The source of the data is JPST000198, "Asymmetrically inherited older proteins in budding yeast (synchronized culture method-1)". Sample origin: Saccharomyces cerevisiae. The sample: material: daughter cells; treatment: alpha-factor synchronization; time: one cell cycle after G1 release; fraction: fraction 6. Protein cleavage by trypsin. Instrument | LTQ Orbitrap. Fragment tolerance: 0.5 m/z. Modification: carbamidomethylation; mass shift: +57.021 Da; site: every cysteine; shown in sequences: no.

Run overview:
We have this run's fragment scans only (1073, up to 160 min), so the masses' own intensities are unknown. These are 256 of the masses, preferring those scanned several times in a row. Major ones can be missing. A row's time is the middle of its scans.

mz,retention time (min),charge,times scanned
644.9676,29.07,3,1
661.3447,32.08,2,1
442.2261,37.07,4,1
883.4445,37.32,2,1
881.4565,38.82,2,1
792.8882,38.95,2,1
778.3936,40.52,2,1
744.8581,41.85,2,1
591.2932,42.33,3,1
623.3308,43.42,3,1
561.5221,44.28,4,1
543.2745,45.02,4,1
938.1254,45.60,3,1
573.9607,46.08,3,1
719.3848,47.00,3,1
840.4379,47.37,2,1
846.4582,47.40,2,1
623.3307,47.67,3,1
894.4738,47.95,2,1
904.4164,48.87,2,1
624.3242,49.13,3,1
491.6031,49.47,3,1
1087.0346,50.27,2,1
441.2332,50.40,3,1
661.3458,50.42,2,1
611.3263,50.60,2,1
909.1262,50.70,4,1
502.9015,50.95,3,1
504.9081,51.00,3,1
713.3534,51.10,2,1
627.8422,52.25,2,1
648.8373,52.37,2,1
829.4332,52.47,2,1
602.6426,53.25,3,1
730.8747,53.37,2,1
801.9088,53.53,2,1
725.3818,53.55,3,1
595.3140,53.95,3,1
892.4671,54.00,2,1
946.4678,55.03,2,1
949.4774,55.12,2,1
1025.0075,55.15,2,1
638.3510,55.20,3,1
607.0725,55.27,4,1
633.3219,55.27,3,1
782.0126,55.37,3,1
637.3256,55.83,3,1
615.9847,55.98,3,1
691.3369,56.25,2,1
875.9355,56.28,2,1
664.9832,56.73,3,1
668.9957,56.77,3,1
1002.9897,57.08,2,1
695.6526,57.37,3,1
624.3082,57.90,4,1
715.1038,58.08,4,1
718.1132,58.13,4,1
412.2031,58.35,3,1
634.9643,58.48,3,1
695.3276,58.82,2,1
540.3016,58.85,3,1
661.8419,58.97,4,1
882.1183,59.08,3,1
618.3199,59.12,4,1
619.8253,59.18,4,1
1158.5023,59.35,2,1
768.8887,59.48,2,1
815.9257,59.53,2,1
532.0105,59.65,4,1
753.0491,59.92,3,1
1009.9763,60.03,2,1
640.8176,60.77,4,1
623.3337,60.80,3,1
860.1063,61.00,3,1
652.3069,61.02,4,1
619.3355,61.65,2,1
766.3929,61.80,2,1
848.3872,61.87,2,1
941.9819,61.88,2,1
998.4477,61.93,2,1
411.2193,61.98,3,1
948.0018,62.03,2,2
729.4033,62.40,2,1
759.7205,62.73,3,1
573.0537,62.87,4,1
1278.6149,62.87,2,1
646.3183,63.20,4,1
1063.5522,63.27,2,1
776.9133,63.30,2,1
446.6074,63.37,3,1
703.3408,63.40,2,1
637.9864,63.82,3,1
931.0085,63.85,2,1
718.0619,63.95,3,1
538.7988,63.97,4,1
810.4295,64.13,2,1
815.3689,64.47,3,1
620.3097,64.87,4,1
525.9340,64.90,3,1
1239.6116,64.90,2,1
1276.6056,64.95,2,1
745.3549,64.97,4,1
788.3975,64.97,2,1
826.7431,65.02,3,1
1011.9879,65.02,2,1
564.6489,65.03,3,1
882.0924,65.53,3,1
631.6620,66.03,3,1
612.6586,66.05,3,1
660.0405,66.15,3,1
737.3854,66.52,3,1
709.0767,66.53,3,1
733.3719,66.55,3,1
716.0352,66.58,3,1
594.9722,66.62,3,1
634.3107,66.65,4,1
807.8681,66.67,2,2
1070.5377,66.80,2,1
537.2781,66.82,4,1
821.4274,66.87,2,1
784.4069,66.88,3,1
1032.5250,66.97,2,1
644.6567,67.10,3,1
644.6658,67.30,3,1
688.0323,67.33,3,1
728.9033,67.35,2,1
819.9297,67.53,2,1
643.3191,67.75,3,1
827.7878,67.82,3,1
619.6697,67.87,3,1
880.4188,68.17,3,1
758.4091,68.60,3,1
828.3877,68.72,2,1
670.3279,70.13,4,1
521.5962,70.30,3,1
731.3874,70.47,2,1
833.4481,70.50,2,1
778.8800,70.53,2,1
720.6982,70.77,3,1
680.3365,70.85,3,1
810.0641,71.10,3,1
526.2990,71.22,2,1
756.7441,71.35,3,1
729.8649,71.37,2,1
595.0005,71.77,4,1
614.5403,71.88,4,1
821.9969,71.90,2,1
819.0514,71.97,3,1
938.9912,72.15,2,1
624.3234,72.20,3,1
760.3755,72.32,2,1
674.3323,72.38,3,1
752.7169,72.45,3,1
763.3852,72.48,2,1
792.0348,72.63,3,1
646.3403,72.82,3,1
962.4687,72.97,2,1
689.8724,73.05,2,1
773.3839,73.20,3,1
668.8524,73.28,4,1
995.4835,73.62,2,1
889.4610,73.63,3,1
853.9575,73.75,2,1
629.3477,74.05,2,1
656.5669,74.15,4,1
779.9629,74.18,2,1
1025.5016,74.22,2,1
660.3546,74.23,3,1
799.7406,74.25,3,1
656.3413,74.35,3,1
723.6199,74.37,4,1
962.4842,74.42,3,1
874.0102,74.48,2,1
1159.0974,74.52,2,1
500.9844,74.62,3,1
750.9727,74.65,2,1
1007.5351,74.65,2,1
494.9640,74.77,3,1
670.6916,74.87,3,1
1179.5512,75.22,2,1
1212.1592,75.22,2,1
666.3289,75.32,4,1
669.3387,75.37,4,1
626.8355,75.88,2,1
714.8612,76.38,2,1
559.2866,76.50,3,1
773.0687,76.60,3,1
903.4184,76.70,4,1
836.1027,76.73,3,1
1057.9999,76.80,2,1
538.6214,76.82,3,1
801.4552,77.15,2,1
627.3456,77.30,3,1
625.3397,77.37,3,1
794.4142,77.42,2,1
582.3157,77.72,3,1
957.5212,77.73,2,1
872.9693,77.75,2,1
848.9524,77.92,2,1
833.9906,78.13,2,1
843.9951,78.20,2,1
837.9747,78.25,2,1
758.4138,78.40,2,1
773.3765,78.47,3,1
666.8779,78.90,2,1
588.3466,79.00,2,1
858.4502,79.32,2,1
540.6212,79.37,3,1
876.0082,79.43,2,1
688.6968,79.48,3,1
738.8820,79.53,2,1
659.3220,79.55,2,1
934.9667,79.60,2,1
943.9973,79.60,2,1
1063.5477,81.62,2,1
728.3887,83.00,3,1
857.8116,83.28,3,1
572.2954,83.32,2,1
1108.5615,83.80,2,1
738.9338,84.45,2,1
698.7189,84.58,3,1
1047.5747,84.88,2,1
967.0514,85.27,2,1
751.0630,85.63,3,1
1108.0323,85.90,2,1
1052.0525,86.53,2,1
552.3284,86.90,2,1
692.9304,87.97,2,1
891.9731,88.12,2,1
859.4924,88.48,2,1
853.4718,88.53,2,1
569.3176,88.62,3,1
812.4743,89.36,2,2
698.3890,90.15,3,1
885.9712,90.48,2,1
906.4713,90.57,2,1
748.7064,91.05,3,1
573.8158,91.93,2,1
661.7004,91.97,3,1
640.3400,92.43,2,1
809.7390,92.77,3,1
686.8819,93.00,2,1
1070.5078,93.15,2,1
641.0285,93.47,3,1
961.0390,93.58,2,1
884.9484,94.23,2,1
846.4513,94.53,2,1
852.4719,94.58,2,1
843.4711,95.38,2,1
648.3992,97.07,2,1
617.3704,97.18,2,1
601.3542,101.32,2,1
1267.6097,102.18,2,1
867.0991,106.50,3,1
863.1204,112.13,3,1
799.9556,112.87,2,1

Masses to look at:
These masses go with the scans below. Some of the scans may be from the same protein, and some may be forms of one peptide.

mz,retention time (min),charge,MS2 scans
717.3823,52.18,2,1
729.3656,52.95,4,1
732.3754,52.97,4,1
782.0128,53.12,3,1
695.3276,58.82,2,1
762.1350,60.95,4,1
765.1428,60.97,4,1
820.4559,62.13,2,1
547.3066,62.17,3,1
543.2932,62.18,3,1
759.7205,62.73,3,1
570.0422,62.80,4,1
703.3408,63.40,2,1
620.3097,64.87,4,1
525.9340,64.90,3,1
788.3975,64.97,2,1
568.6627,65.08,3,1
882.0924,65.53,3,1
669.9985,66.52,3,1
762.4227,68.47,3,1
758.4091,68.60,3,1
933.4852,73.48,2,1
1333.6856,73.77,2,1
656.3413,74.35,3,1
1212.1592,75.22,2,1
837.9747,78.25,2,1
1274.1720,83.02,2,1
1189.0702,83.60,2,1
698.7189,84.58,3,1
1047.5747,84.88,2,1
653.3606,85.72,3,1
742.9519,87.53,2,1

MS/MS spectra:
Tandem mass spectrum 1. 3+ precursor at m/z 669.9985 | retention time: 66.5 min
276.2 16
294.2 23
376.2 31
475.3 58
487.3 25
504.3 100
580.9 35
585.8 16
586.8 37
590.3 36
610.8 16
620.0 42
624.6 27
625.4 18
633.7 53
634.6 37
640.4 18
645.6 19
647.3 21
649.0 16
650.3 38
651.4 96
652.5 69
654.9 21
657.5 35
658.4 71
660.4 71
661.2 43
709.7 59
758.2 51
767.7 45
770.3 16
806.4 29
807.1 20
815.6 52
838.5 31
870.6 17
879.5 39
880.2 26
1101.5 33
Fragment annotation: -
Best match: no reliable match

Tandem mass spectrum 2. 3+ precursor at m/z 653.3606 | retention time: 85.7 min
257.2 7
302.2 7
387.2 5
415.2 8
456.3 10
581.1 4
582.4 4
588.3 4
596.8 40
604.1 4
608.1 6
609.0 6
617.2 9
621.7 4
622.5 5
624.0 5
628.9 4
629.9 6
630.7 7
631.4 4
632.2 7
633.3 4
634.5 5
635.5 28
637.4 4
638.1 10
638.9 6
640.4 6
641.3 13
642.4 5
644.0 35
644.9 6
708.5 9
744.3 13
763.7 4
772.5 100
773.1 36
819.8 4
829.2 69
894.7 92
Fragment annotation:
| m/z | ion |
|---|---|
| 456.3 | y8++ |
| 644.0 | y11++ |
| 708.5 | y12++ |
| 744.3 | y13++ |
| 772.5 | y14++ |
| 829.2 | y15++ |
| 894.7 | y16++ |
| 596.8 | y16+++ |
| 302.2 | b3 |
| 415.2 | b4 |
| 257.2 | y2-H2O |
Best match: GLMLGAEFVEPPTEVIKK
ID confidence: 0.90
Other possibilities: none
Source protein: Acetylornithine aminotransferase, mitochondrial (ARG8, P18544)

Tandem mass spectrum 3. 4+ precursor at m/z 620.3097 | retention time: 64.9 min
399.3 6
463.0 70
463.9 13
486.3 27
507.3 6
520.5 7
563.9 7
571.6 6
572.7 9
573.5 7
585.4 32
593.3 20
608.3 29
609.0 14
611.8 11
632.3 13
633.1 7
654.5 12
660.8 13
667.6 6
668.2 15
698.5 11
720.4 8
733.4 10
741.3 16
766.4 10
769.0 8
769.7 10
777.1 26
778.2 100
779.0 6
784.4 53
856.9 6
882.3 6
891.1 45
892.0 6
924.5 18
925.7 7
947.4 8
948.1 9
Fragment annotation:
| m/z | ion |
|---|---|
| 520.5 | y9++ |
| 891.1 | y18++ |
| 948.1 | y19++ |
| 698.5 | b6 |
| 399.3 | b7++ |
| 766.4 | y6-NH3 |
| 668.2 | y5 or y13++ |
| 777.1 | y15++ or b23+++ |
Best match: TR(+6)GTR(+6)NVGASMPAGAANADSEDWK(+4)
ID confidence: 0.35
Other possibilities: none
Source protein: ISWI one complex protein 2 (IOC2, Q12072), if the peptide is right

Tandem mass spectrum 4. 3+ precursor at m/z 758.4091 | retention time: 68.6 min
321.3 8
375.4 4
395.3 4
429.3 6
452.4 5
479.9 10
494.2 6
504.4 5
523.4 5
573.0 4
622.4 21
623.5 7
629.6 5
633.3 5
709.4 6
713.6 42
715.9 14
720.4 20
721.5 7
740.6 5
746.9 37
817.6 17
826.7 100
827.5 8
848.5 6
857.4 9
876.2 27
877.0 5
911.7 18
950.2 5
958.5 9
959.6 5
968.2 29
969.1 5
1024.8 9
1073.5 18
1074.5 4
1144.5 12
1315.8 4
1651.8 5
Fragment annotation:
| m/z | ion |
|---|---|
| 375.4 | y3 |
| 504.4 | y4 |
| 633.3 | y5 |
| 720.4 | y6 |
| 857.4 | y7 |
| 429.3 | y7++ |
| 958.5 | y8 |
| 479.9 | y8++ |
| 1073.5 | y9 |
| 1144.5 | y10 |
| 573.0 | y10++ |
| 629.6 | y11++ |
| 713.6 | y13++ |
| 1651.8 | y15 |
| 826.7 | y15++ |
| 876.2 | y16++ |
| 911.7 | y17++ |
| 968.2 | y18++ |
| 1024.8 | y19++ |
| 715.9 | y20+++ |
| 452.4 | b4 |
| 523.4 | b5 |
| 622.4 | b6 |
| 848.5 | b8 |
| 1315.8 | b13 |
| 950.2 | b18++ |
| 817.6 | y15-H2O++ |
| 321.3 | b3-H2O |
| 623.5 | b6 isotope |
| 721.5 | y6 isotope |
| 959.6 | y8 isotope |
| 1074.5 | y9 isotope |
Best match: KPILAVPEPALADTHSEEISR
ID confidence: 0.99
Other possibilities: none
Source protein: Nucleoside transporter FUN26 (FUN26, P31381)

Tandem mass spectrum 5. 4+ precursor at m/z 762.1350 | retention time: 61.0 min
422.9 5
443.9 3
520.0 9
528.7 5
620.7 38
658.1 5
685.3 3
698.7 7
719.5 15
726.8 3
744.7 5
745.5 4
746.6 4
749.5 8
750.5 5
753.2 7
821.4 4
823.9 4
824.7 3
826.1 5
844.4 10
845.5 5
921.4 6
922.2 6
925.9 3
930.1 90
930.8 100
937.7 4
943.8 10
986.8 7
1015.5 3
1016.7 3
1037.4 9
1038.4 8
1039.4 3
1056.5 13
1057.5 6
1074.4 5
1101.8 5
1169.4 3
Fragment annotation:
| m/z | ion |
|---|---|
| 844.4 | y8 |
| 422.9 | y8++ |
| 823.9 | y15++ |
| 930.1 | y17++ |
| 620.7 | y17+++ |
| 685.3 | b7 |
| 1074.4 | b11 |
| 1101.8 | b21++ |
| 943.8 | b27+++ |
| 1056.5 | b11-H2O |
| 1169.4 | b12-H2O |
| 1037.4 | y19++ or b20++ |
| 845.5 | y8 isotope |
Best match: SPSGNEINSSTIPDNHPVLNKPALESEAK
ID confidence: 0.90
Other possibilities: none
Source protein: Pre-tRNA-processing protein PTA1 (PTA1, Q01329)

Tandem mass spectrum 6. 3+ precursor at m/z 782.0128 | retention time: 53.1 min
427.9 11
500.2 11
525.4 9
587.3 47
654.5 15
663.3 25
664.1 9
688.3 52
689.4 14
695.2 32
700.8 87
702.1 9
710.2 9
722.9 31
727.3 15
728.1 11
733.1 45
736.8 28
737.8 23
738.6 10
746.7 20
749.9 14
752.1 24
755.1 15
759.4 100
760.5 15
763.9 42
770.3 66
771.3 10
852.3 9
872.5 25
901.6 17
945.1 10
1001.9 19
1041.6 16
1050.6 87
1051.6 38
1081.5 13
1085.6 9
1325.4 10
Fragment annotation:
| m/z | ion |
|---|---|
| 500.2 | y4 |
| 587.3 | y5 |
| 688.3 | y6 |
| 759.4 | y7 |
| 872.5 | y8 |
| 746.7 | y13++ |
| 901.6 | y16++ |
| 945.1 | y17++ |
| 1001.9 | y18++ |
| 1050.6 | y19++ |
| 700.8 | y19+++ |
| 733.1 | y20+++ |
| 852.3 | b8 |
| 1081.5 | b10 |
| 1325.4 | b12 |
| 736.8 | b13++ |
| 1085.6 | b20++ |
| 1041.6 | y19-H2O++ |
| 525.4 | b5-H2O |
| 663.3 | b12++ or b6-NH3 |
| 689.4 | y6 isotope |
| 760.5 | y7 isotope |
Best match: FPPNSHGDNDDEFIATSSTHR
ID confidence: 0.99
Other possibilities: none
Source protein: Protein SSD1 (SSD1, P24276)

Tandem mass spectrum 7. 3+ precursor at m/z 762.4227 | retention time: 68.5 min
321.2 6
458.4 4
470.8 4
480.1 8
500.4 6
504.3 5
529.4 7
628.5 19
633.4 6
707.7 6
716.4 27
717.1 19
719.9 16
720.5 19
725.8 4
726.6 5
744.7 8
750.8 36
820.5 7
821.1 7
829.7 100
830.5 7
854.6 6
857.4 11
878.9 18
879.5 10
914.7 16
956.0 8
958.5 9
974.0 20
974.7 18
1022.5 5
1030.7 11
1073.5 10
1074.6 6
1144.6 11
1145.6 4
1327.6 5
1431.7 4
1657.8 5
Fragment annotation:
| m/z | ion |
|---|---|
| 726.6 | y6 |
| 1431.7 | y13 |
| 716.4 | y13++ |
| 1657.8 | y15 |
| 829.7 | y15++ |
| 878.9 | y16++ |
| 914.7 | y17++ |
| 458.4 | b4 |
| 529.4 | b5 |
| 628.5 | b6 |
| 725.8 | b7 |
| 854.6 | b8 |
| 1022.5 | b10 |
| 820.5 | y15-H2O++ |
Best match: K(+6)PILAVPEPALADTHSEEISR(+6)
ID confidence: 0.90
Other possibilities: none
Source protein: Nucleoside transporter FUN26 (FUN26, P31381)

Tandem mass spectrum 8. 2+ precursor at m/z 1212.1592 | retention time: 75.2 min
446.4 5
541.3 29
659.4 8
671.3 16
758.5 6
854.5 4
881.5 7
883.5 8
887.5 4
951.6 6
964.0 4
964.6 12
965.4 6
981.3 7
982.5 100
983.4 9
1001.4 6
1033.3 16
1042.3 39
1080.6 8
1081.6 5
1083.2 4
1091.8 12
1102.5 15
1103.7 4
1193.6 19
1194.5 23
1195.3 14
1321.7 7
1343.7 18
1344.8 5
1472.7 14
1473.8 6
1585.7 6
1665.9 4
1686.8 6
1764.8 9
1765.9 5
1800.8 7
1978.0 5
Fragment annotation:
| m/z | ion |
|---|---|
| 659.4 | y6 |
| 758.5 | y7 |
| 887.5 | y8 |
| 1001.4 | y9 |
| 1102.5 | y10 |
| 1343.7 | y12 |
| 1472.7 | y13 |
| 1585.7 | y14 |
| 1686.8 | y15 |
| 1800.8 | y16 |
| 1042.3 | y19++ |
| 1091.8 | y20++ |
| 951.6 | b9 |
| 1080.6 | b10 |
| 1193.6 | b11 |
| 1321.7 | b12 |
| 1665.9 | b15 |
| 1764.8 | b16 |
| 1978.0 | b18 |
| 1081.6 | b10 isotope |
| 1344.8 | y12 isotope |
| 1473.8 | y13 isotope |
| 1765.9 | b16 isotope |
Best match: KIVPNANTLELQTNEVNVDAIK
ID confidence: 0.99
Other possibilities: none
Source protein: ATP-dependent RNA helicase DBP5 (DBP5, P20449)

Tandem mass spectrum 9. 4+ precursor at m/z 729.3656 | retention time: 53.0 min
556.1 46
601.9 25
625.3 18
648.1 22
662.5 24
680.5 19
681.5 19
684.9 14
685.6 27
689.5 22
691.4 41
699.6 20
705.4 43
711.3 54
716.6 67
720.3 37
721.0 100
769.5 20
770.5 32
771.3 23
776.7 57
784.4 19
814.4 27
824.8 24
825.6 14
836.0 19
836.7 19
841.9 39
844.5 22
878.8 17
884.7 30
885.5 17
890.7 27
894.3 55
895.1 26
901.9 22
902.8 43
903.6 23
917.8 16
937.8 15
Fragment annotation:
| m/z | ion |
|---|---|
| 716.6 | y6 |
| 844.5 | y7 |
| 769.5 | y13++ |
| 901.9 | y15++ |
| 937.8 | y16++ |
| 711.3 | y18+++ |
| 784.4 | b6 |
| 689.5 | b11++ |
| 902.8 | b15++ |
| 776.7 | b19+++ |
| 556.1 | y14+++ or y9++ |
Best match: QRQELEEQAHQAQLDHEQQITQVK
ID confidence: 0.99
Other possibilities: none
Source protein: Uncharacterized protein YGR130C (YGR130C, P53278)

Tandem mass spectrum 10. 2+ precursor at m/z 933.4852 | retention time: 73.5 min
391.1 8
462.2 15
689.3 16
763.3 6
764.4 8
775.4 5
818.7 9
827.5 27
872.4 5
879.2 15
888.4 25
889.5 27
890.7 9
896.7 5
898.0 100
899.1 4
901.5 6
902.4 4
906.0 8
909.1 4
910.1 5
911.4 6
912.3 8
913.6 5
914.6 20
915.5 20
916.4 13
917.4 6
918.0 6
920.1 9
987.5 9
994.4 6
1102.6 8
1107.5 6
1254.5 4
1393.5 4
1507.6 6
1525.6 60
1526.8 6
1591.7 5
Fragment annotation:
| m/z | ion |
|---|---|
| 764.4 | y6 |
| 879.2 | y7 |
| 994.4 | y8 |
| 1107.5 | y9 |
| 1254.5 | y10 |
| 1525.6 | y13 |
| 763.3 | y13++ |
| 827.5 | y14++ |
| 872.4 | b8 |
| 987.5 | b9 |
| 1102.6 | b10 |
| 1591.7 | b14 |
| 1507.6 | y13-H2O |
| 818.7 | y14-H2O++ |
| 1526.8 | y13 isotope |
Best match: LVKPSSFIDDNEFVQK
ID confidence: 0.99
Other possibilities: none
Source protein: Polyphosphatidylinositol phosphatase INP52 (INP52, P50942)

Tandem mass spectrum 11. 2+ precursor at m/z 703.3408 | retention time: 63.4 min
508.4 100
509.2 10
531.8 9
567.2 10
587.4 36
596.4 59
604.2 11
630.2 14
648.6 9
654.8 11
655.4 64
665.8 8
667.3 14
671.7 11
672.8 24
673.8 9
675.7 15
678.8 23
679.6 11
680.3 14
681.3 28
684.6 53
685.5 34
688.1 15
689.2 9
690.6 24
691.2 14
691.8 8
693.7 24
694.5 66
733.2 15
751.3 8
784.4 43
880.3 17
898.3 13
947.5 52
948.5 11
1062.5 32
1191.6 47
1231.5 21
Fragment annotation:
| m/z | ion |
|---|---|
| 508.4 | y4 |
| 655.4 | y5 |
| 784.4 | y6 |
| 947.5 | y7 |
| 1062.5 | y8 |
| 531.8 | y8++ |
| 1191.6 | y9 |
| 596.4 | y9++ |
| 751.3 | b6 |
| 898.3 | b7 |
| 1231.5 | b10 |
| 604.2 | b5-H2O |
| 733.2 | b6-H2O |
| 880.3 | b7-H2O |
| 694.5 | precursor-H2O++ |
| 948.5 | y7 isotope |
Best match: TIEDYEFPVHR
ID confidence: 0.99
Other possibilities: none
Source protein: Nicotinamide/nicotinic acid mononucleotide adenylyltransferase 2 (NMA2, P53204)

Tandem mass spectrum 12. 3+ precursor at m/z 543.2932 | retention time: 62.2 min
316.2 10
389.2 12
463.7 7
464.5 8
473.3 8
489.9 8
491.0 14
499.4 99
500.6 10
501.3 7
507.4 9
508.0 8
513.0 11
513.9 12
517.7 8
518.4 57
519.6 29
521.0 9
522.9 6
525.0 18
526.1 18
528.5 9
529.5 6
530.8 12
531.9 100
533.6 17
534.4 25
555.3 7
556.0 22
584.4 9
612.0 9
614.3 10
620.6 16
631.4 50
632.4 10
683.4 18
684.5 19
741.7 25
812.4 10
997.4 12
Fragment annotation:
| m/z | ion |
|---|---|
| 389.2 | y3 |
| 518.4 | y4 |
| 631.4 | y5 |
| 316.2 | y5++ |
| 473.3 | y8++ |
| 522.9 | y9++ |
| 584.4 | b5 |
| 683.4 | b6 |
| 812.4 | b7 |
| 463.7 | b8++ |
| 997.4 | b9 |
| 499.4 | b9++ |
| 556.0 | b10++ |
| 620.6 | b11++ |
| 684.5 | b12++ |
| 614.3 | y5-NH3 |
| 513.9 | y9-H2O++ |
| 741.7 | b13++ or y13-H2O++ |
| 632.4 | y5 isotope |
Best match: KVNELVENALEQNK
ID confidence: 0.99
Other possibilities: none
Source protein: Protein KRI1 (KRI1, P42846)

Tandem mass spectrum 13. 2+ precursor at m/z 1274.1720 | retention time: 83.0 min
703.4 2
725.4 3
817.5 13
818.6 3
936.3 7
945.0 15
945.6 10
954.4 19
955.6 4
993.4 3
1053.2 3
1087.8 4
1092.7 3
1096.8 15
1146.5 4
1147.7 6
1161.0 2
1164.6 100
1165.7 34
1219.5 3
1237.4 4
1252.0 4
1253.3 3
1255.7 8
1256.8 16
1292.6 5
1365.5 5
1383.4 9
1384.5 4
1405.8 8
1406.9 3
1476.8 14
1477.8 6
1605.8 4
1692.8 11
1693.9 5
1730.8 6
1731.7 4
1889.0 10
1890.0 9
Fragment annotation:
| m/z | ion |
|---|---|
| 817.5 | y7 |
| 954.4 | y8 |
| 1164.6 | y10 |
| 1292.6 | y11 |
| 1405.8 | y12 |
| 1476.8 | y13 |
| 1605.8 | y14 |
| 1692.8 | y15 |
| 1889.0 | y17 |
| 945.0 | y17++ |
| 1053.2 | y19++ |
| 1096.8 | y20++ |
| 1161.0 | y21++ |
| 1255.7 | b12 |
| 1730.8 | b16 |
| 1147.7 | y10-NH3 |
| 1237.4 | b12-H2O |
| 1365.5 | b13-H2O |
| 818.6 | y7 isotope |
| 955.6 | y8 isotope |
| 1165.7 | y10 isotope |
| 1406.9 | y12 isotope |
| 1477.8 | y13 isotope |
| 1693.9 | y15 isotope |
| 1731.7 | b16 isotope |
| 1890.0 | y17 isotope |
Best match: LLESSEPVSEALQPIHNQLSTVR
ID confidence: 0.99
Other possibilities: none
Source protein: Cu(2+) suppressing and bleomycin sensitive protein 1 (CUB1, Q08977)

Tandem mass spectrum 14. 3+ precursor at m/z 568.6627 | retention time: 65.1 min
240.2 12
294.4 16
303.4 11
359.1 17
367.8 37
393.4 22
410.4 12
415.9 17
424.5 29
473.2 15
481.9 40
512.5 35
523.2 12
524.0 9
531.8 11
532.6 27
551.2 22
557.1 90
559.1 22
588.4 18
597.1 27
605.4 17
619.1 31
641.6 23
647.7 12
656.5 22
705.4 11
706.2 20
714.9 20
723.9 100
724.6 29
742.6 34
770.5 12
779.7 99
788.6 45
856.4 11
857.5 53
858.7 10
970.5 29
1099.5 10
Fragment annotation: -
Best match: unidentified

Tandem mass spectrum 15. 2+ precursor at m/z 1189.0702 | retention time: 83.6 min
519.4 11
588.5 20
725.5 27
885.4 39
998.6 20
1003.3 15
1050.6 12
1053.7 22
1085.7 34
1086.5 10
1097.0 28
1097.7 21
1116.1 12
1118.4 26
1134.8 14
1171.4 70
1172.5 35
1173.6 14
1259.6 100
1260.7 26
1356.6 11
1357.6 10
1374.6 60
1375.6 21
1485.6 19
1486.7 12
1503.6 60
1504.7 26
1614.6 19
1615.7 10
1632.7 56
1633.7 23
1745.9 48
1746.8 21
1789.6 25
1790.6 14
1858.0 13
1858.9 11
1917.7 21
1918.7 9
Fragment annotation:
| m/z | ion |
|---|---|
| 588.5 | y6 |
| 725.5 | y7 |
| 885.4 | y8 |
| 998.6 | y9 |
| 1085.7 | y10 |
| 1259.6 | y12 |
| 1374.6 | y13 |
| 1503.6 | y14 |
| 1632.7 | y15 |
| 1745.9 | y16 |
| 1053.7 | y19++ |
| 1097.0 | y20++ |
| 519.4 | b5 |
| 1003.3 | b9 |
| 1118.4 | b10 |
| 1789.6 | b16 |
| 1917.7 | b18 |
| 1116.1 | b21++ |
| 1356.6 | y13-H2O |
| 1485.6 | y14-H2O |
| 1614.6 | y15-H2O |
| 1086.5 | y10 isotope |
| 1260.7 | y12 isotope |
| 1357.6 | y13-H2O isotope |
| 1375.6 | y13 isotope |
| 1486.7 | y14-H2O isotope |
| 1504.7 | y14 isotope |
| 1615.7 | y15-H2O isotope |
| 1633.7 | y15 isotope |
| 1746.8 | y16 isotope |
| 1790.6 | b16 isotope |
| 1918.7 | b18 isotope |
Best match: ALSSCILEEDSSSLCHGASLLK
ID confidence: 0.99
Other possibilities: none
Source protein: ADP-ribosylation factor guanine nucleotide-exchange factor SEC7 (SEC7, P11075)

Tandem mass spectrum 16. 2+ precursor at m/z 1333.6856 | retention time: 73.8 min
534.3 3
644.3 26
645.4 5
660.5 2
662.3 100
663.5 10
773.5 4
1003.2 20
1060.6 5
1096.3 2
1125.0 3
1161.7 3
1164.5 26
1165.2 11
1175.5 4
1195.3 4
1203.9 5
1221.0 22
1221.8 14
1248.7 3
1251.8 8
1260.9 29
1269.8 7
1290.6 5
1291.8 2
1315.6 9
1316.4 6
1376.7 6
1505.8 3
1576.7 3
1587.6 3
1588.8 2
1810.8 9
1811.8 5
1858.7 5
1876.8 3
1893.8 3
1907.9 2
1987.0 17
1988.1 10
Fragment annotation:
| m/z | ion |
|---|---|
| 660.5 | y6 |
| 773.5 | y7 |
| 1248.7 | y12 |
| 1376.7 | y13 |
| 1576.7 | y15 |
| 1810.8 | y17 |
| 1907.9 | y18 |
| 1003.2 | y19++ |
| 1096.3 | y21++ |
| 1164.5 | y22++ |
| 1221.0 | y23++ |
| 1269.8 | y24++ |
| 662.3 | b6 |
| 1290.6 | b12 |
| 1893.8 | b18 |
| 1125.0 | b21++ |
| 1175.5 | b22++ |
| 1987.0 | y19-H2O |
| 644.3 | b6-H2O |
| 1876.8 | b18-NH3 |
| 1260.9 | b24++ or y24-H2O++ |
| 663.5 | b6 isotope |
| 1291.8 | b12 isotope |
| 1811.8 | y17 isotope |
| 1988.1 | y19-H2O isotope |
Best match: KPIHADPPSFAEQSTSAEILETGIK
ID confidence: 0.99
Other possibilities: none
Source protein: ATP synthase subunit beta, mitochondrial (ATP2, P00830)

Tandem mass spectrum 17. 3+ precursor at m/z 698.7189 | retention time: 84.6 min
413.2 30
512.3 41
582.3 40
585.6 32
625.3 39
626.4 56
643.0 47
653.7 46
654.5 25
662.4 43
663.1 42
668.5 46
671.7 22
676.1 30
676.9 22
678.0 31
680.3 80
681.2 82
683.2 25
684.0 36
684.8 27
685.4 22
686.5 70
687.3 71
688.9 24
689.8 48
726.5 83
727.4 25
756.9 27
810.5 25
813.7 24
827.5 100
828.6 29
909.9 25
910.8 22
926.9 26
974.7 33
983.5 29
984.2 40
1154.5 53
Fragment annotation:
| m/z | ion |
|---|---|
| 413.2 | y3 |
| 512.3 | y4 |
| 625.3 | y5 |
| 726.5 | y6 |
| 827.5 | y7 |
| 585.6 | y11++ |
| 643.0 | y12++ |
| 756.9 | y14++ |
| 813.7 | y15++ |
| 926.9 | y17++ |
| 983.5 | y18++ |
| 582.3 | b5 |
| 810.5 | b7 |
| 1154.5 | b11 |
| 909.9 | b17++ |
| 974.7 | b18++ |
| 727.4 | y6 isotope |
| 828.6 | y7 isotope |
Best match: KLNLILDDGGDLTTLVHEK
ID confidence: 0.99
Other possibilities: none
Source protein: Adenosylhomocysteinase (SAH1, P39954)

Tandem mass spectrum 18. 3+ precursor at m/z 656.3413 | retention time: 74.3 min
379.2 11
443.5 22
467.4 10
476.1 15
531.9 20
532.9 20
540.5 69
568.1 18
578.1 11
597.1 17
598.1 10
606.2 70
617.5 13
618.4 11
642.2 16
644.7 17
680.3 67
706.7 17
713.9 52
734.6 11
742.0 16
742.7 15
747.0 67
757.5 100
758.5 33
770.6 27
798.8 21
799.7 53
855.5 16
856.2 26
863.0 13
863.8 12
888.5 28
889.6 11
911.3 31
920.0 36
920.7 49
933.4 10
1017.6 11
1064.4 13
Fragment annotation: -
Best match: no confident match

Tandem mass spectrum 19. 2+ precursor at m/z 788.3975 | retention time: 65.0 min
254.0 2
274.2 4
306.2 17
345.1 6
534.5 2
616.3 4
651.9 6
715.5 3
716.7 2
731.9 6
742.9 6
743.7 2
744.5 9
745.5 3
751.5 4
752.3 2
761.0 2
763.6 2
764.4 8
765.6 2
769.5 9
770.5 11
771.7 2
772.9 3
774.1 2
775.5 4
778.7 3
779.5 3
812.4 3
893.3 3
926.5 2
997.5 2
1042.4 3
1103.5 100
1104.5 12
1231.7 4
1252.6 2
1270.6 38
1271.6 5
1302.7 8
Fragment annotation:
| m/z | ion |
|---|---|
| 306.2 | y2 |
| 534.5 | y4 |
| 764.4 | y6 |
| 893.3 | y7 |
| 1103.5 | y9 |
| 1231.7 | y10 |
| 616.3 | y10++ |
| 1302.7 | y11 |
| 651.9 | y11++ |
| 731.9 | y12++ |
| 274.2 | b2 |
| 345.1 | b3 |
| 812.4 | b7 |
| 1042.4 | b9 |
| 1270.6 | b11 |
| 1252.6 | b11-H2O |
| 779.5 | precursor-H2O++ |
| 765.6 | y6 isotope |
| 1104.5 | y9 isotope |
| 1271.6 | b11 isotope |
Best match: ICAKPLETELDMR
ID confidence: 0.99
Other possibilities: none
Source protein: ADP-ribosylation factor guanine nucleotide-exchange factor SEC7 (SEC7, P11075)

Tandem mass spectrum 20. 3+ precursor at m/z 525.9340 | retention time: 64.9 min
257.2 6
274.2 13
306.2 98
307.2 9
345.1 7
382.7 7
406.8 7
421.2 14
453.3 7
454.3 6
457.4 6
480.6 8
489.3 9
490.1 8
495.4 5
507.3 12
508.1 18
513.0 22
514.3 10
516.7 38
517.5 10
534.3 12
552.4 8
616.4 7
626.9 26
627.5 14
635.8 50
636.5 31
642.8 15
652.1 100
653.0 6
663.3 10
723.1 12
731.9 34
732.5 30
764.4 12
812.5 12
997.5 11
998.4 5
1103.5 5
Same neutral mass as scan 19, in a different charge state and at about the same time. Shared peaks include that scan's b7, y2, y4, y6, y9, y10++, y11++ and y12++.
Fragment annotation:
| m/z | ion |
|---|---|
| 306.2 | y2 |
| 421.2 | y3 |
| 534.3 | y4 |
| 663.3 | y5 |
| 764.4 | y6 |
| 382.7 | y6++ |
| 1103.5 | y9 |
| 616.4 | y10++ |
| 652.1 | y11++ |
| 731.9 | y12++ |
| 274.2 | b2 |
| 345.1 | b3 |
| 812.5 | b7 |
| 406.8 | b7++ |
| 457.4 | b8++ |
| 635.8 | b11++ |
| 642.8 | y11-H2O++ |
| 723.1 | y12-H2O++ |
| 257.2 | b2-NH3 |
| 513.0 | b9-H2O++ |
| 626.9 | b11-H2O++ |
Best match: ICAKPLETELDMR
ID confidence: 0.99
Other possibilities: none
Source protein: ADP-ribosylation factor guanine nucleotide-exchange factor SEC7 (SEC7, P11075)

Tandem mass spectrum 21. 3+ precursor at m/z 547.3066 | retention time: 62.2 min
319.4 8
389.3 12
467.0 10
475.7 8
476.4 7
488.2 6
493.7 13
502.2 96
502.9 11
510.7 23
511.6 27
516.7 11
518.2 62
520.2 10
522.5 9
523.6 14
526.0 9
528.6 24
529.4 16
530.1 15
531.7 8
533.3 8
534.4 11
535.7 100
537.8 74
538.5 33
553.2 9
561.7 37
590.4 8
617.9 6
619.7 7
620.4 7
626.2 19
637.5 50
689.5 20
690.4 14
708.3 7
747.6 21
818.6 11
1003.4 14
Fragment annotation:
| m/z | ion |
|---|---|
| 637.5 | y5 |
| 319.4 | y5++ |
| 708.3 | y6 |
| 476.4 | y8++ |
| 526.0 | y9++ |
| 590.4 | b5 |
| 689.5 | b6 |
| 818.6 | b7 |
| 467.0 | b8++ |
| 502.2 | b9++ |
| 620.4 | y5-NH3 |
Best match: K(+6)VNELVENALEQNK(+6)
ID confidence: 0.55
Other possibilities: none
Source protein: Protein KRI1 (KRI1, P42846), if the peptide is right

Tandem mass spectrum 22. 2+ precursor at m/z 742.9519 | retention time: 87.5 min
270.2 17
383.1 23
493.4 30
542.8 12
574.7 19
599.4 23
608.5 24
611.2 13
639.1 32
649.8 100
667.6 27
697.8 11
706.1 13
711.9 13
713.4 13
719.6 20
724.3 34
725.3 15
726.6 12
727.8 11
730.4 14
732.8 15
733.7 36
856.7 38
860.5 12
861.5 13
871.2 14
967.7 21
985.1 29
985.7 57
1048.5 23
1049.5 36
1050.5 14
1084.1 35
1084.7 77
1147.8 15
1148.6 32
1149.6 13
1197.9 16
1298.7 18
Fragment annotation:
| m/z | ion |
|---|---|
| 856.7 | y7 |
| 985.7 | y8 |
| 493.4 | y8++ |
| 1084.7 | y9 |
| 1197.9 | y10 |
| 599.4 | y10++ |
| 1298.7 | y11 |
| 649.8 | y11++ |
| 726.6 | y6-NH3 |
| 967.7 | y8-H2O |
| 270.2 | b3-H2O |
| 733.7 | precursor-H2O++ |
Best match: SVTIVELEDVLK(+6)K(+6)
ID confidence: 0.99
Other possibilities: none
Source protein: tRNA (34-2'-O)-methyltransferase regulator RTT10 (RTT10, Q08924)

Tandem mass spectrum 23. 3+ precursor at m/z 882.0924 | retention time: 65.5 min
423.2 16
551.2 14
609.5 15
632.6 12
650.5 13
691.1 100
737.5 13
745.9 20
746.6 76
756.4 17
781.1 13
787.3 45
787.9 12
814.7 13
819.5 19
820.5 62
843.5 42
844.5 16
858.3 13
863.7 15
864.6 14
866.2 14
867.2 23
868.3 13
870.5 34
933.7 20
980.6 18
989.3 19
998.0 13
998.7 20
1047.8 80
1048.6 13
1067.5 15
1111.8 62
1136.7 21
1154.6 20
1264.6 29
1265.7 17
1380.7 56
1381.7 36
Fragment annotation:
| m/z | ion |
|---|---|
| 609.5 | y5 |
| 756.4 | y6 |
| 843.5 | y7 |
| 980.6 | y8 |
| 1067.5 | y9 |
| 1154.6 | y10 |
| 1380.7 | y12 |
| 691.1 | y12++ |
| 819.5 | y14++ |
| 933.7 | y16++ |
| 998.0 | y17++ |
| 1047.8 | y18++ |
| 1111.8 | y19++ |
| 787.3 | y20+++ |
| 820.5 | y21+++ |
| 423.2 | b4 |
| 551.2 | b5 |
| 650.5 | b6 |
| 1136.7 | b10 |
| 1264.6 | b11 |
| 745.9 | b13++ or y13-H2O++ |
| 844.5 | y7 isotope |
| 1265.7 | b11 isotope |
| 1381.7 | y12 isotope |
Best match: GEVHKVEDIEQPESSHSFFSISR
ID confidence: 0.99
Other possibilities: none
Source protein: Uncharacterized protein YBR053C (YBR053C, P38235)

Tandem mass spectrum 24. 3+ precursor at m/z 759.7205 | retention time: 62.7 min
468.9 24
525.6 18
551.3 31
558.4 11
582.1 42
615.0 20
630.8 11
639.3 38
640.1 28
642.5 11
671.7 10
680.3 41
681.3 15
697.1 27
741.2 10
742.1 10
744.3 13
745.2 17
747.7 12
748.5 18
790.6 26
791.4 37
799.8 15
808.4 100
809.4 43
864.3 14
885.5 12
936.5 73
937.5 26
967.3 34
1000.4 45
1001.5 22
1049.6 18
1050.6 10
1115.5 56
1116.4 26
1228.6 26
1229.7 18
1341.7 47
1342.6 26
Fragment annotation:
| m/z | ion |
|---|---|
| 551.3 | y4 |
| 680.3 | y5 |
| 808.4 | y6 |
| 936.5 | y7 |
| 468.9 | y7++ |
| 1049.6 | y8 |
| 582.1 | y9++ |
| 639.3 | y10++ |
| 967.3 | y16++ |
| 642.5 | b6 |
| 885.5 | b8 |
| 1000.4 | b9 |
| 1115.5 | b10 |
| 558.4 | b10++ |
| 1228.6 | b11 |
| 615.0 | b11++ |
| 1341.7 | b12 |
| 671.7 | b12++ |
| 799.8 | b14++ |
| 864.3 | b15++ |
| 790.6 | b14-H2O++ |
| 697.1 | y11++ or y17+++ |
| 681.3 | y5 isotope |
| 809.4 | y6 isotope |
| 937.5 | y7 isotope |
| 1050.6 | y8 isotope |
| 1116.4 | b10 isotope |
| 1229.7 | b11 isotope |
| 1342.6 | b12 isotope |
Best match: STRPTVNEDDLLKQEQFTR
ID confidence: 0.99
Other possibilities: none
Source protein: Vacuolar protein sorting-associated protein 4 (VPS4, P52917)

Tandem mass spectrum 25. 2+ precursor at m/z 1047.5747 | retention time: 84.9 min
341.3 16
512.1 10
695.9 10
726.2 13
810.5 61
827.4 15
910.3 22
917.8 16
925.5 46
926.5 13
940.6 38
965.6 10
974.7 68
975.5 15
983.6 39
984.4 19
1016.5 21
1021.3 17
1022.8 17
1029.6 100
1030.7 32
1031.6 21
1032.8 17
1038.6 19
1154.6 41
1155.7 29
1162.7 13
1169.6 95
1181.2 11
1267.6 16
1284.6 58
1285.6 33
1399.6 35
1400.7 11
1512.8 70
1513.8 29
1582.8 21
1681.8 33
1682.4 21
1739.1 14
Same neutral mass as scan 17, at another charge and at about the same time. The peaks in common include scan 17's b7, b11, y4, y6, y7 and y18++.
Fragment annotation:
| m/z | ion |
|---|---|
| 512.1 | y4 |
| 726.2 | y6 |
| 827.4 | y7 |
| 940.6 | y8 |
| 1169.6 | y11 |
| 1284.6 | y12 |
| 1399.6 | y13 |
| 1512.8 | y14 |
| 983.6 | y18++ |
| 810.5 | b7 |
| 925.5 | b8 |
| 1154.6 | b11 |
| 1582.8 | b15 |
| 1681.8 | b16 |
| 965.6 | b18-H2O++ or b9-NH3 |
| 974.7 | b18++ or y18-H2O++ |
| 1267.6 | b12 or y12-NH3 |
| 1038.6 | precursor-H2O++ |
| 926.5 | b8 isotope |
| 1155.7 | b11 isotope |
| 1285.6 | y12 isotope |
| 1400.7 | y13 isotope |
| 1513.8 | y14 isotope |
Best match: KLNLILDDGGDLTTLVHEK
ID confidence: 0.99
Other possibilities: none
Source protein: Adenosylhomocysteinase (SAH1, P39954)

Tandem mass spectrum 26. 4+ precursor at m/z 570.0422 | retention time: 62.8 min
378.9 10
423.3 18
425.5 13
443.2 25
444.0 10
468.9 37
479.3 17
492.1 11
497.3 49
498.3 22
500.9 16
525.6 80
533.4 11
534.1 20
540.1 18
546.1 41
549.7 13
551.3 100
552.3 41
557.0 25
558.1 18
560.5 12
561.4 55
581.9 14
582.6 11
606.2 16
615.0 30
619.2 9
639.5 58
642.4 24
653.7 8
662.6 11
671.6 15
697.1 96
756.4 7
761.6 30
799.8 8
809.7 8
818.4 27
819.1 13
Same neutral mass as scan 24, at another charge and at about the same time. The peaks in common include that scan's b6, b11++, b12++, b14++, y4, y7++, y9++ and y10++.
Fragment annotation:
| m/z | ion |
|---|---|
| 423.3 | y3 |
| 551.3 | y4 |
| 468.9 | y7++ |
| 525.6 | y8++ |
| 581.9 | y9++ |
| 639.5 | y10++ |
| 697.1 | y11++ |
| 761.6 | y12++ |
| 818.4 | y13++ |
| 546.1 | y13+++ |
| 642.4 | b6 |
| 756.4 | b7 |
| 378.9 | b7++ |
| 500.9 | b9++ |
| 615.0 | b11++ |
| 671.6 | b12++ |
| 799.8 | b14++ |
| 809.7 | y13-H2O++ |
| 533.4 | y4-H2O or b14+++ |
| 552.3 | y4 isotope |
Best match: STRPTVNEDDLLKQEQFTR
ID confidence: 0.99
Other possibilities: none
Source protein: Vacuolar protein sorting-associated protein 4 (VPS4, P52917)

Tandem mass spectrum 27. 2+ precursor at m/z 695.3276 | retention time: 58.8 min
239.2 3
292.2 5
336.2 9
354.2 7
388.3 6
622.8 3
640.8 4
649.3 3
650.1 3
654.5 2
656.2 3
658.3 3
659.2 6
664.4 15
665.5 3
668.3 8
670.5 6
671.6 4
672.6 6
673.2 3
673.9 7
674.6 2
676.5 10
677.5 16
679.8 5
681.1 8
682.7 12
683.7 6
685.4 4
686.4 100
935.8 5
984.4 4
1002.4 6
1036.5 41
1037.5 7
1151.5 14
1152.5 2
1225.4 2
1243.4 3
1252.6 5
Fragment annotation:
| m/z | ion |
|---|---|
| 388.3 | y3 |
| 1036.5 | y9 |
| 1151.5 | y10 |
| 1252.6 | y11 |
| 239.2 | b2 |
| 354.2 | b3 |
| 1002.4 | b9 |
| 1243.4 | b11 |
| 673.2 | y6-H2O |
| 336.2 | b3-H2O |
| 984.4 | b9-H2O |
| 686.4 | precursor-H2O++ |
| 1037.5 | y9 isotope |
| 1152.5 | y10 isotope |
Best match: HTDPTFGMDLQK
ID confidence: 0.90
Other possibilities: none
Source protein: Putative redox protein FMP46, mitochondrial (FMP46, P36141)

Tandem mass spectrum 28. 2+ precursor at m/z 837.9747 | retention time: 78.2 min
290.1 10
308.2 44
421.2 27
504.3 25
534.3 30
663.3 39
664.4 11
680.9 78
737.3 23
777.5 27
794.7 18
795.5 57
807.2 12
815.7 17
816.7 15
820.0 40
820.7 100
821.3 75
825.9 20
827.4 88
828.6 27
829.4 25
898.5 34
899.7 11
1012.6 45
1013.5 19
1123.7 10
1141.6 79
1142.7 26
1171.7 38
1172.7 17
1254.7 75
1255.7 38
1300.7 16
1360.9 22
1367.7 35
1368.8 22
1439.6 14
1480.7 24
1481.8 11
Fragment annotation:
| m/z | ion |
|---|---|
| 504.3 | y4 |
| 827.4 | y7 |
| 898.5 | y8 |
| 1012.6 | y9 |
| 1141.6 | y10 |
| 1254.7 | y11 |
| 1367.7 | y12 |
| 1480.7 | y13 |
| 308.2 | b3 |
| 421.2 | b4 |
| 534.3 | b5 |
| 663.3 | b6 |
| 777.5 | b7 |
| 1171.7 | b11 |
| 1300.7 | b12 |
| 1123.7 | y10-H2O |
| 290.1 | b3-H2O |
| 664.4 | b6 isotope |
| 828.6 | y7 isotope |
| 1013.5 | y9 isotope |
| 1142.7 | y10 isotope |
| 1172.7 | b11 isotope |
| 1255.7 | y11 isotope |
| 1368.8 | y12 isotope |
| 1481.8 | y13 isotope |
Best match: GHLIIENAPLIEEVK
ID confidence: 0.99
Other possibilities: none
Source protein: Ribosome quality control complex subunit 2 (RQC2, Q12532)

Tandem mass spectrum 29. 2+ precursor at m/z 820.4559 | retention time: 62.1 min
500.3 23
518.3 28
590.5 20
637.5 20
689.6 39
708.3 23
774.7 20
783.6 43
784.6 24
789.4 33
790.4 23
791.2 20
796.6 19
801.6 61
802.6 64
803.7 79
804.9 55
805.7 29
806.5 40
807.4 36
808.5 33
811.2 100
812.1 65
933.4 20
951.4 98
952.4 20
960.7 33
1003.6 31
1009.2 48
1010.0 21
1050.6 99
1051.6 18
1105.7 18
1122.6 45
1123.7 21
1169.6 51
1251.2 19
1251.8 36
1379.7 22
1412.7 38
Fragment annotation:
| m/z | ion |
|---|---|
| 637.5 | y5 |
| 708.3 | y6 |
| 951.4 | y8 |
| 1050.6 | y9 |
| 590.5 | b5 |
| 689.6 | b6 |
| 1003.6 | b9 |
| 933.4 | y8-H2O |
| 811.2 | precursor-H2O++ |
| 952.4 | y8 isotope |
| 1051.6 | y9 isotope |
Best match: K(+6)VNELVENALEQNK(+6)
ID confidence: 0.45
Other possibilities: none
Source protein: Protein KRI1 (KRI1, P42846), if the peptide is right

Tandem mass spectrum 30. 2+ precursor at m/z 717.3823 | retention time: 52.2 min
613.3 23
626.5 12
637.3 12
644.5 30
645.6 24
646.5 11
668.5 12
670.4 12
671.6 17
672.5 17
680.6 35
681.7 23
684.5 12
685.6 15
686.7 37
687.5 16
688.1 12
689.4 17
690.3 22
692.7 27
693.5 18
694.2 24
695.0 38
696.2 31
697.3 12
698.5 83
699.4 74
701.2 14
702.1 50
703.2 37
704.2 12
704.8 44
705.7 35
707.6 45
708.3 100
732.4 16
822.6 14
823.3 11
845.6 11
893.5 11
Fragment annotation: -
Best match: no peptide assigned

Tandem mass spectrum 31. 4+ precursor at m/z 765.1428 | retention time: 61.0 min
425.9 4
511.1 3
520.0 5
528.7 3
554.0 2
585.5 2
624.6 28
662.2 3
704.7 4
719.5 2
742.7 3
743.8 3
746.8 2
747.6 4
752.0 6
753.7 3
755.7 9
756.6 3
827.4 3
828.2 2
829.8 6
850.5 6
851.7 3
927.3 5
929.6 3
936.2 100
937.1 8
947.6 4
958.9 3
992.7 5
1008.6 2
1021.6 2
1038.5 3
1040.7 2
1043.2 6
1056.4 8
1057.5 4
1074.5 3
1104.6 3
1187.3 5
Compared with scan 5, this peptide measures about 12.03 Da heavier. The peaks in common include that scan's b11. Moved by the same mass, divided by the ion's charge: scan 5's y17++ to 936.2, y17+++ to 624.6.
Fragment annotation:
| m/z | ion |
|---|---|
| 850.5 | y8 |
| 936.2 | y17++ |
| 624.6 | y17+++ |
| 992.7 | y18++ |
| 1043.2 | y19++ |
| 1074.5 | b11 |
| 1104.6 | b21++ |
| 1056.4 | b11-H2O |
| 851.7 | y8 isotope |
Best match: SPSGNEINSSTIPDNHPVLNK(+6)PALESEAK(+6)
ID confidence: 0.90
Other possibilities: none
Source protein: Pre-tRNA-processing protein PTA1 (PTA1, Q01329)

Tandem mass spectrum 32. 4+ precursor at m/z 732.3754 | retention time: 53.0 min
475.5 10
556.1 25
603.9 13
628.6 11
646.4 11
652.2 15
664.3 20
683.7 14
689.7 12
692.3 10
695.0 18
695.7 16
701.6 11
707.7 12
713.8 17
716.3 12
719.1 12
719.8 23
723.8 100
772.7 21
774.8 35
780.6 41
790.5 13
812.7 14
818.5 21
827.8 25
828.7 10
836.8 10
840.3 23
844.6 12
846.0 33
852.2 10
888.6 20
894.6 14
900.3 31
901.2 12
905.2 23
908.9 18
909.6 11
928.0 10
Fragment annotation:
| m/z | ion |
|---|---|
| 905.2 | y15++ |
| 790.5 | b6 |
| 628.6 | b10++ |
| 836.8 | y14++ or y21+++ |
Best match: QR(+6)QELEEQAHQAQLDHEQQITQVK(+6)
ID confidence: 0.35
Other possibilities: none
Source protein: Uncharacterized protein YGR130C (YGR130C, P53278), if the peptide is right

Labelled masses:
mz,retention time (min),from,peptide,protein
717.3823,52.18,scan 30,unassigned,-
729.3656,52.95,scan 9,QRQELEEQAHQAQLDHEQQITQVK,YGR130C
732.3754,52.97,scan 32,QR(+6)QELEEQAHQAQLDHEQQITQVK(+6) (only a guess),"YGR130C, if the peptide is right"
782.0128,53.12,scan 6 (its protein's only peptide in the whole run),FPPNSHGDNDDEFIATSSTHR,SSD1 (rests on one peptide)
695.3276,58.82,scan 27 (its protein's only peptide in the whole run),HTDPTFGMDLQK,FMP46 (rests on one peptide)
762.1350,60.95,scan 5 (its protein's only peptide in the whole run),SPSGNEINSSTIPDNHPVLNKPALESEAK,PTA1 (rests on one peptide)
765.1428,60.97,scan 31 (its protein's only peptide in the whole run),SPSGNEINSSTIPDNHPVLNK(+6)PALESEAK(+6),PTA1 (rests on one peptide)
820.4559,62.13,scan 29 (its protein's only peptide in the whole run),K(+6)VNELVENALEQNK(+6) (only a guess),"KRI1, if the peptide is right (rests on one peptide)"
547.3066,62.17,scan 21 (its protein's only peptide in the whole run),K(+6)VNELVENALEQNK(+6) (uncertain),"KRI1, if the peptide is right (rests on one peptide)"
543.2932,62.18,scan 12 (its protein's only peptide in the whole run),KVNELVENALEQNK,KRI1 (rests on one peptide)
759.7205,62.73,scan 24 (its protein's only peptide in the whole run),STRPTVNEDDLLKQEQFTR,VPS4 (rests on one peptide)
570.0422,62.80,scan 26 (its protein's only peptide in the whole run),STRPTVNEDDLLKQEQFTR,VPS4 (rests on one peptide)
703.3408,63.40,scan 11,TIEDYEFPVHR,NMA2
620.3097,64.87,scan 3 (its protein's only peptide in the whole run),TR(+6)GTR(+6)NVGASMPAGAANADSEDWK(+4) (only a guess),"IOC2, if the peptide is right (rests on one peptide)"
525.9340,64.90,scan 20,ICAKPLETELDMR,SEC7
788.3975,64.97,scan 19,ICAKPLETELDMR,SEC7
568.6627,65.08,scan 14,unassigned,-
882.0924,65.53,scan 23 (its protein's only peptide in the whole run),GEVHKVEDIEQPESSHSFFSISR,YBR053C (rests on one peptide)
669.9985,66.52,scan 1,unassigned,-
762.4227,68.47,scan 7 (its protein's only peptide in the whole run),K(+6)PILAVPEPALADTHSEEISR(+6),FUN26 (rests on one peptide)
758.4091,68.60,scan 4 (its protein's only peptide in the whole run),KPILAVPEPALADTHSEEISR,FUN26 (rests on one peptide)
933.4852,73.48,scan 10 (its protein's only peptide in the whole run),LVKPSSFIDDNEFVQK,INP52 (rests on one peptide)
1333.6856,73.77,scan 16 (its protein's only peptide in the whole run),KPIHADPPSFAEQSTSAEILETGIK,ATP2 (rests on one peptide)
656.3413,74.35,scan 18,unassigned,-
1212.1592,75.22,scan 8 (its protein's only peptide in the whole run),KIVPNANTLELQTNEVNVDAIK,DBP5 (rests on one peptide)
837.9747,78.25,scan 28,GHLIIENAPLIEEVK,RQC2
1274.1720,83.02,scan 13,LLESSEPVSEALQPIHNQLSTVR,CUB1
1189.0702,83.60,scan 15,ALSSCILEEDSSSLCHGASLLK,SEC7
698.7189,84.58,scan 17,KLNLILDDGGDLTTLVHEK,SAH1
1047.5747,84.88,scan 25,KLNLILDDGGDLTTLVHEK,SAH1
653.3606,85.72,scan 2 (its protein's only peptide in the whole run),GLMLGAEFVEPPTEVIKK,ARG8 (rests on one peptide)
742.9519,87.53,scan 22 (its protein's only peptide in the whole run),SVTIVELEDVLK(+6)K(+6),RTT10 (rests on one peptide)

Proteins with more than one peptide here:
- Scans 15, 19 and 20: 2 peptides of ADP-ribosylation factor guanine nucleotide-exchange factor SEC7 (SEC7, P11075). These scans cover residues 369-390 and 510-522 of its 2009 residues.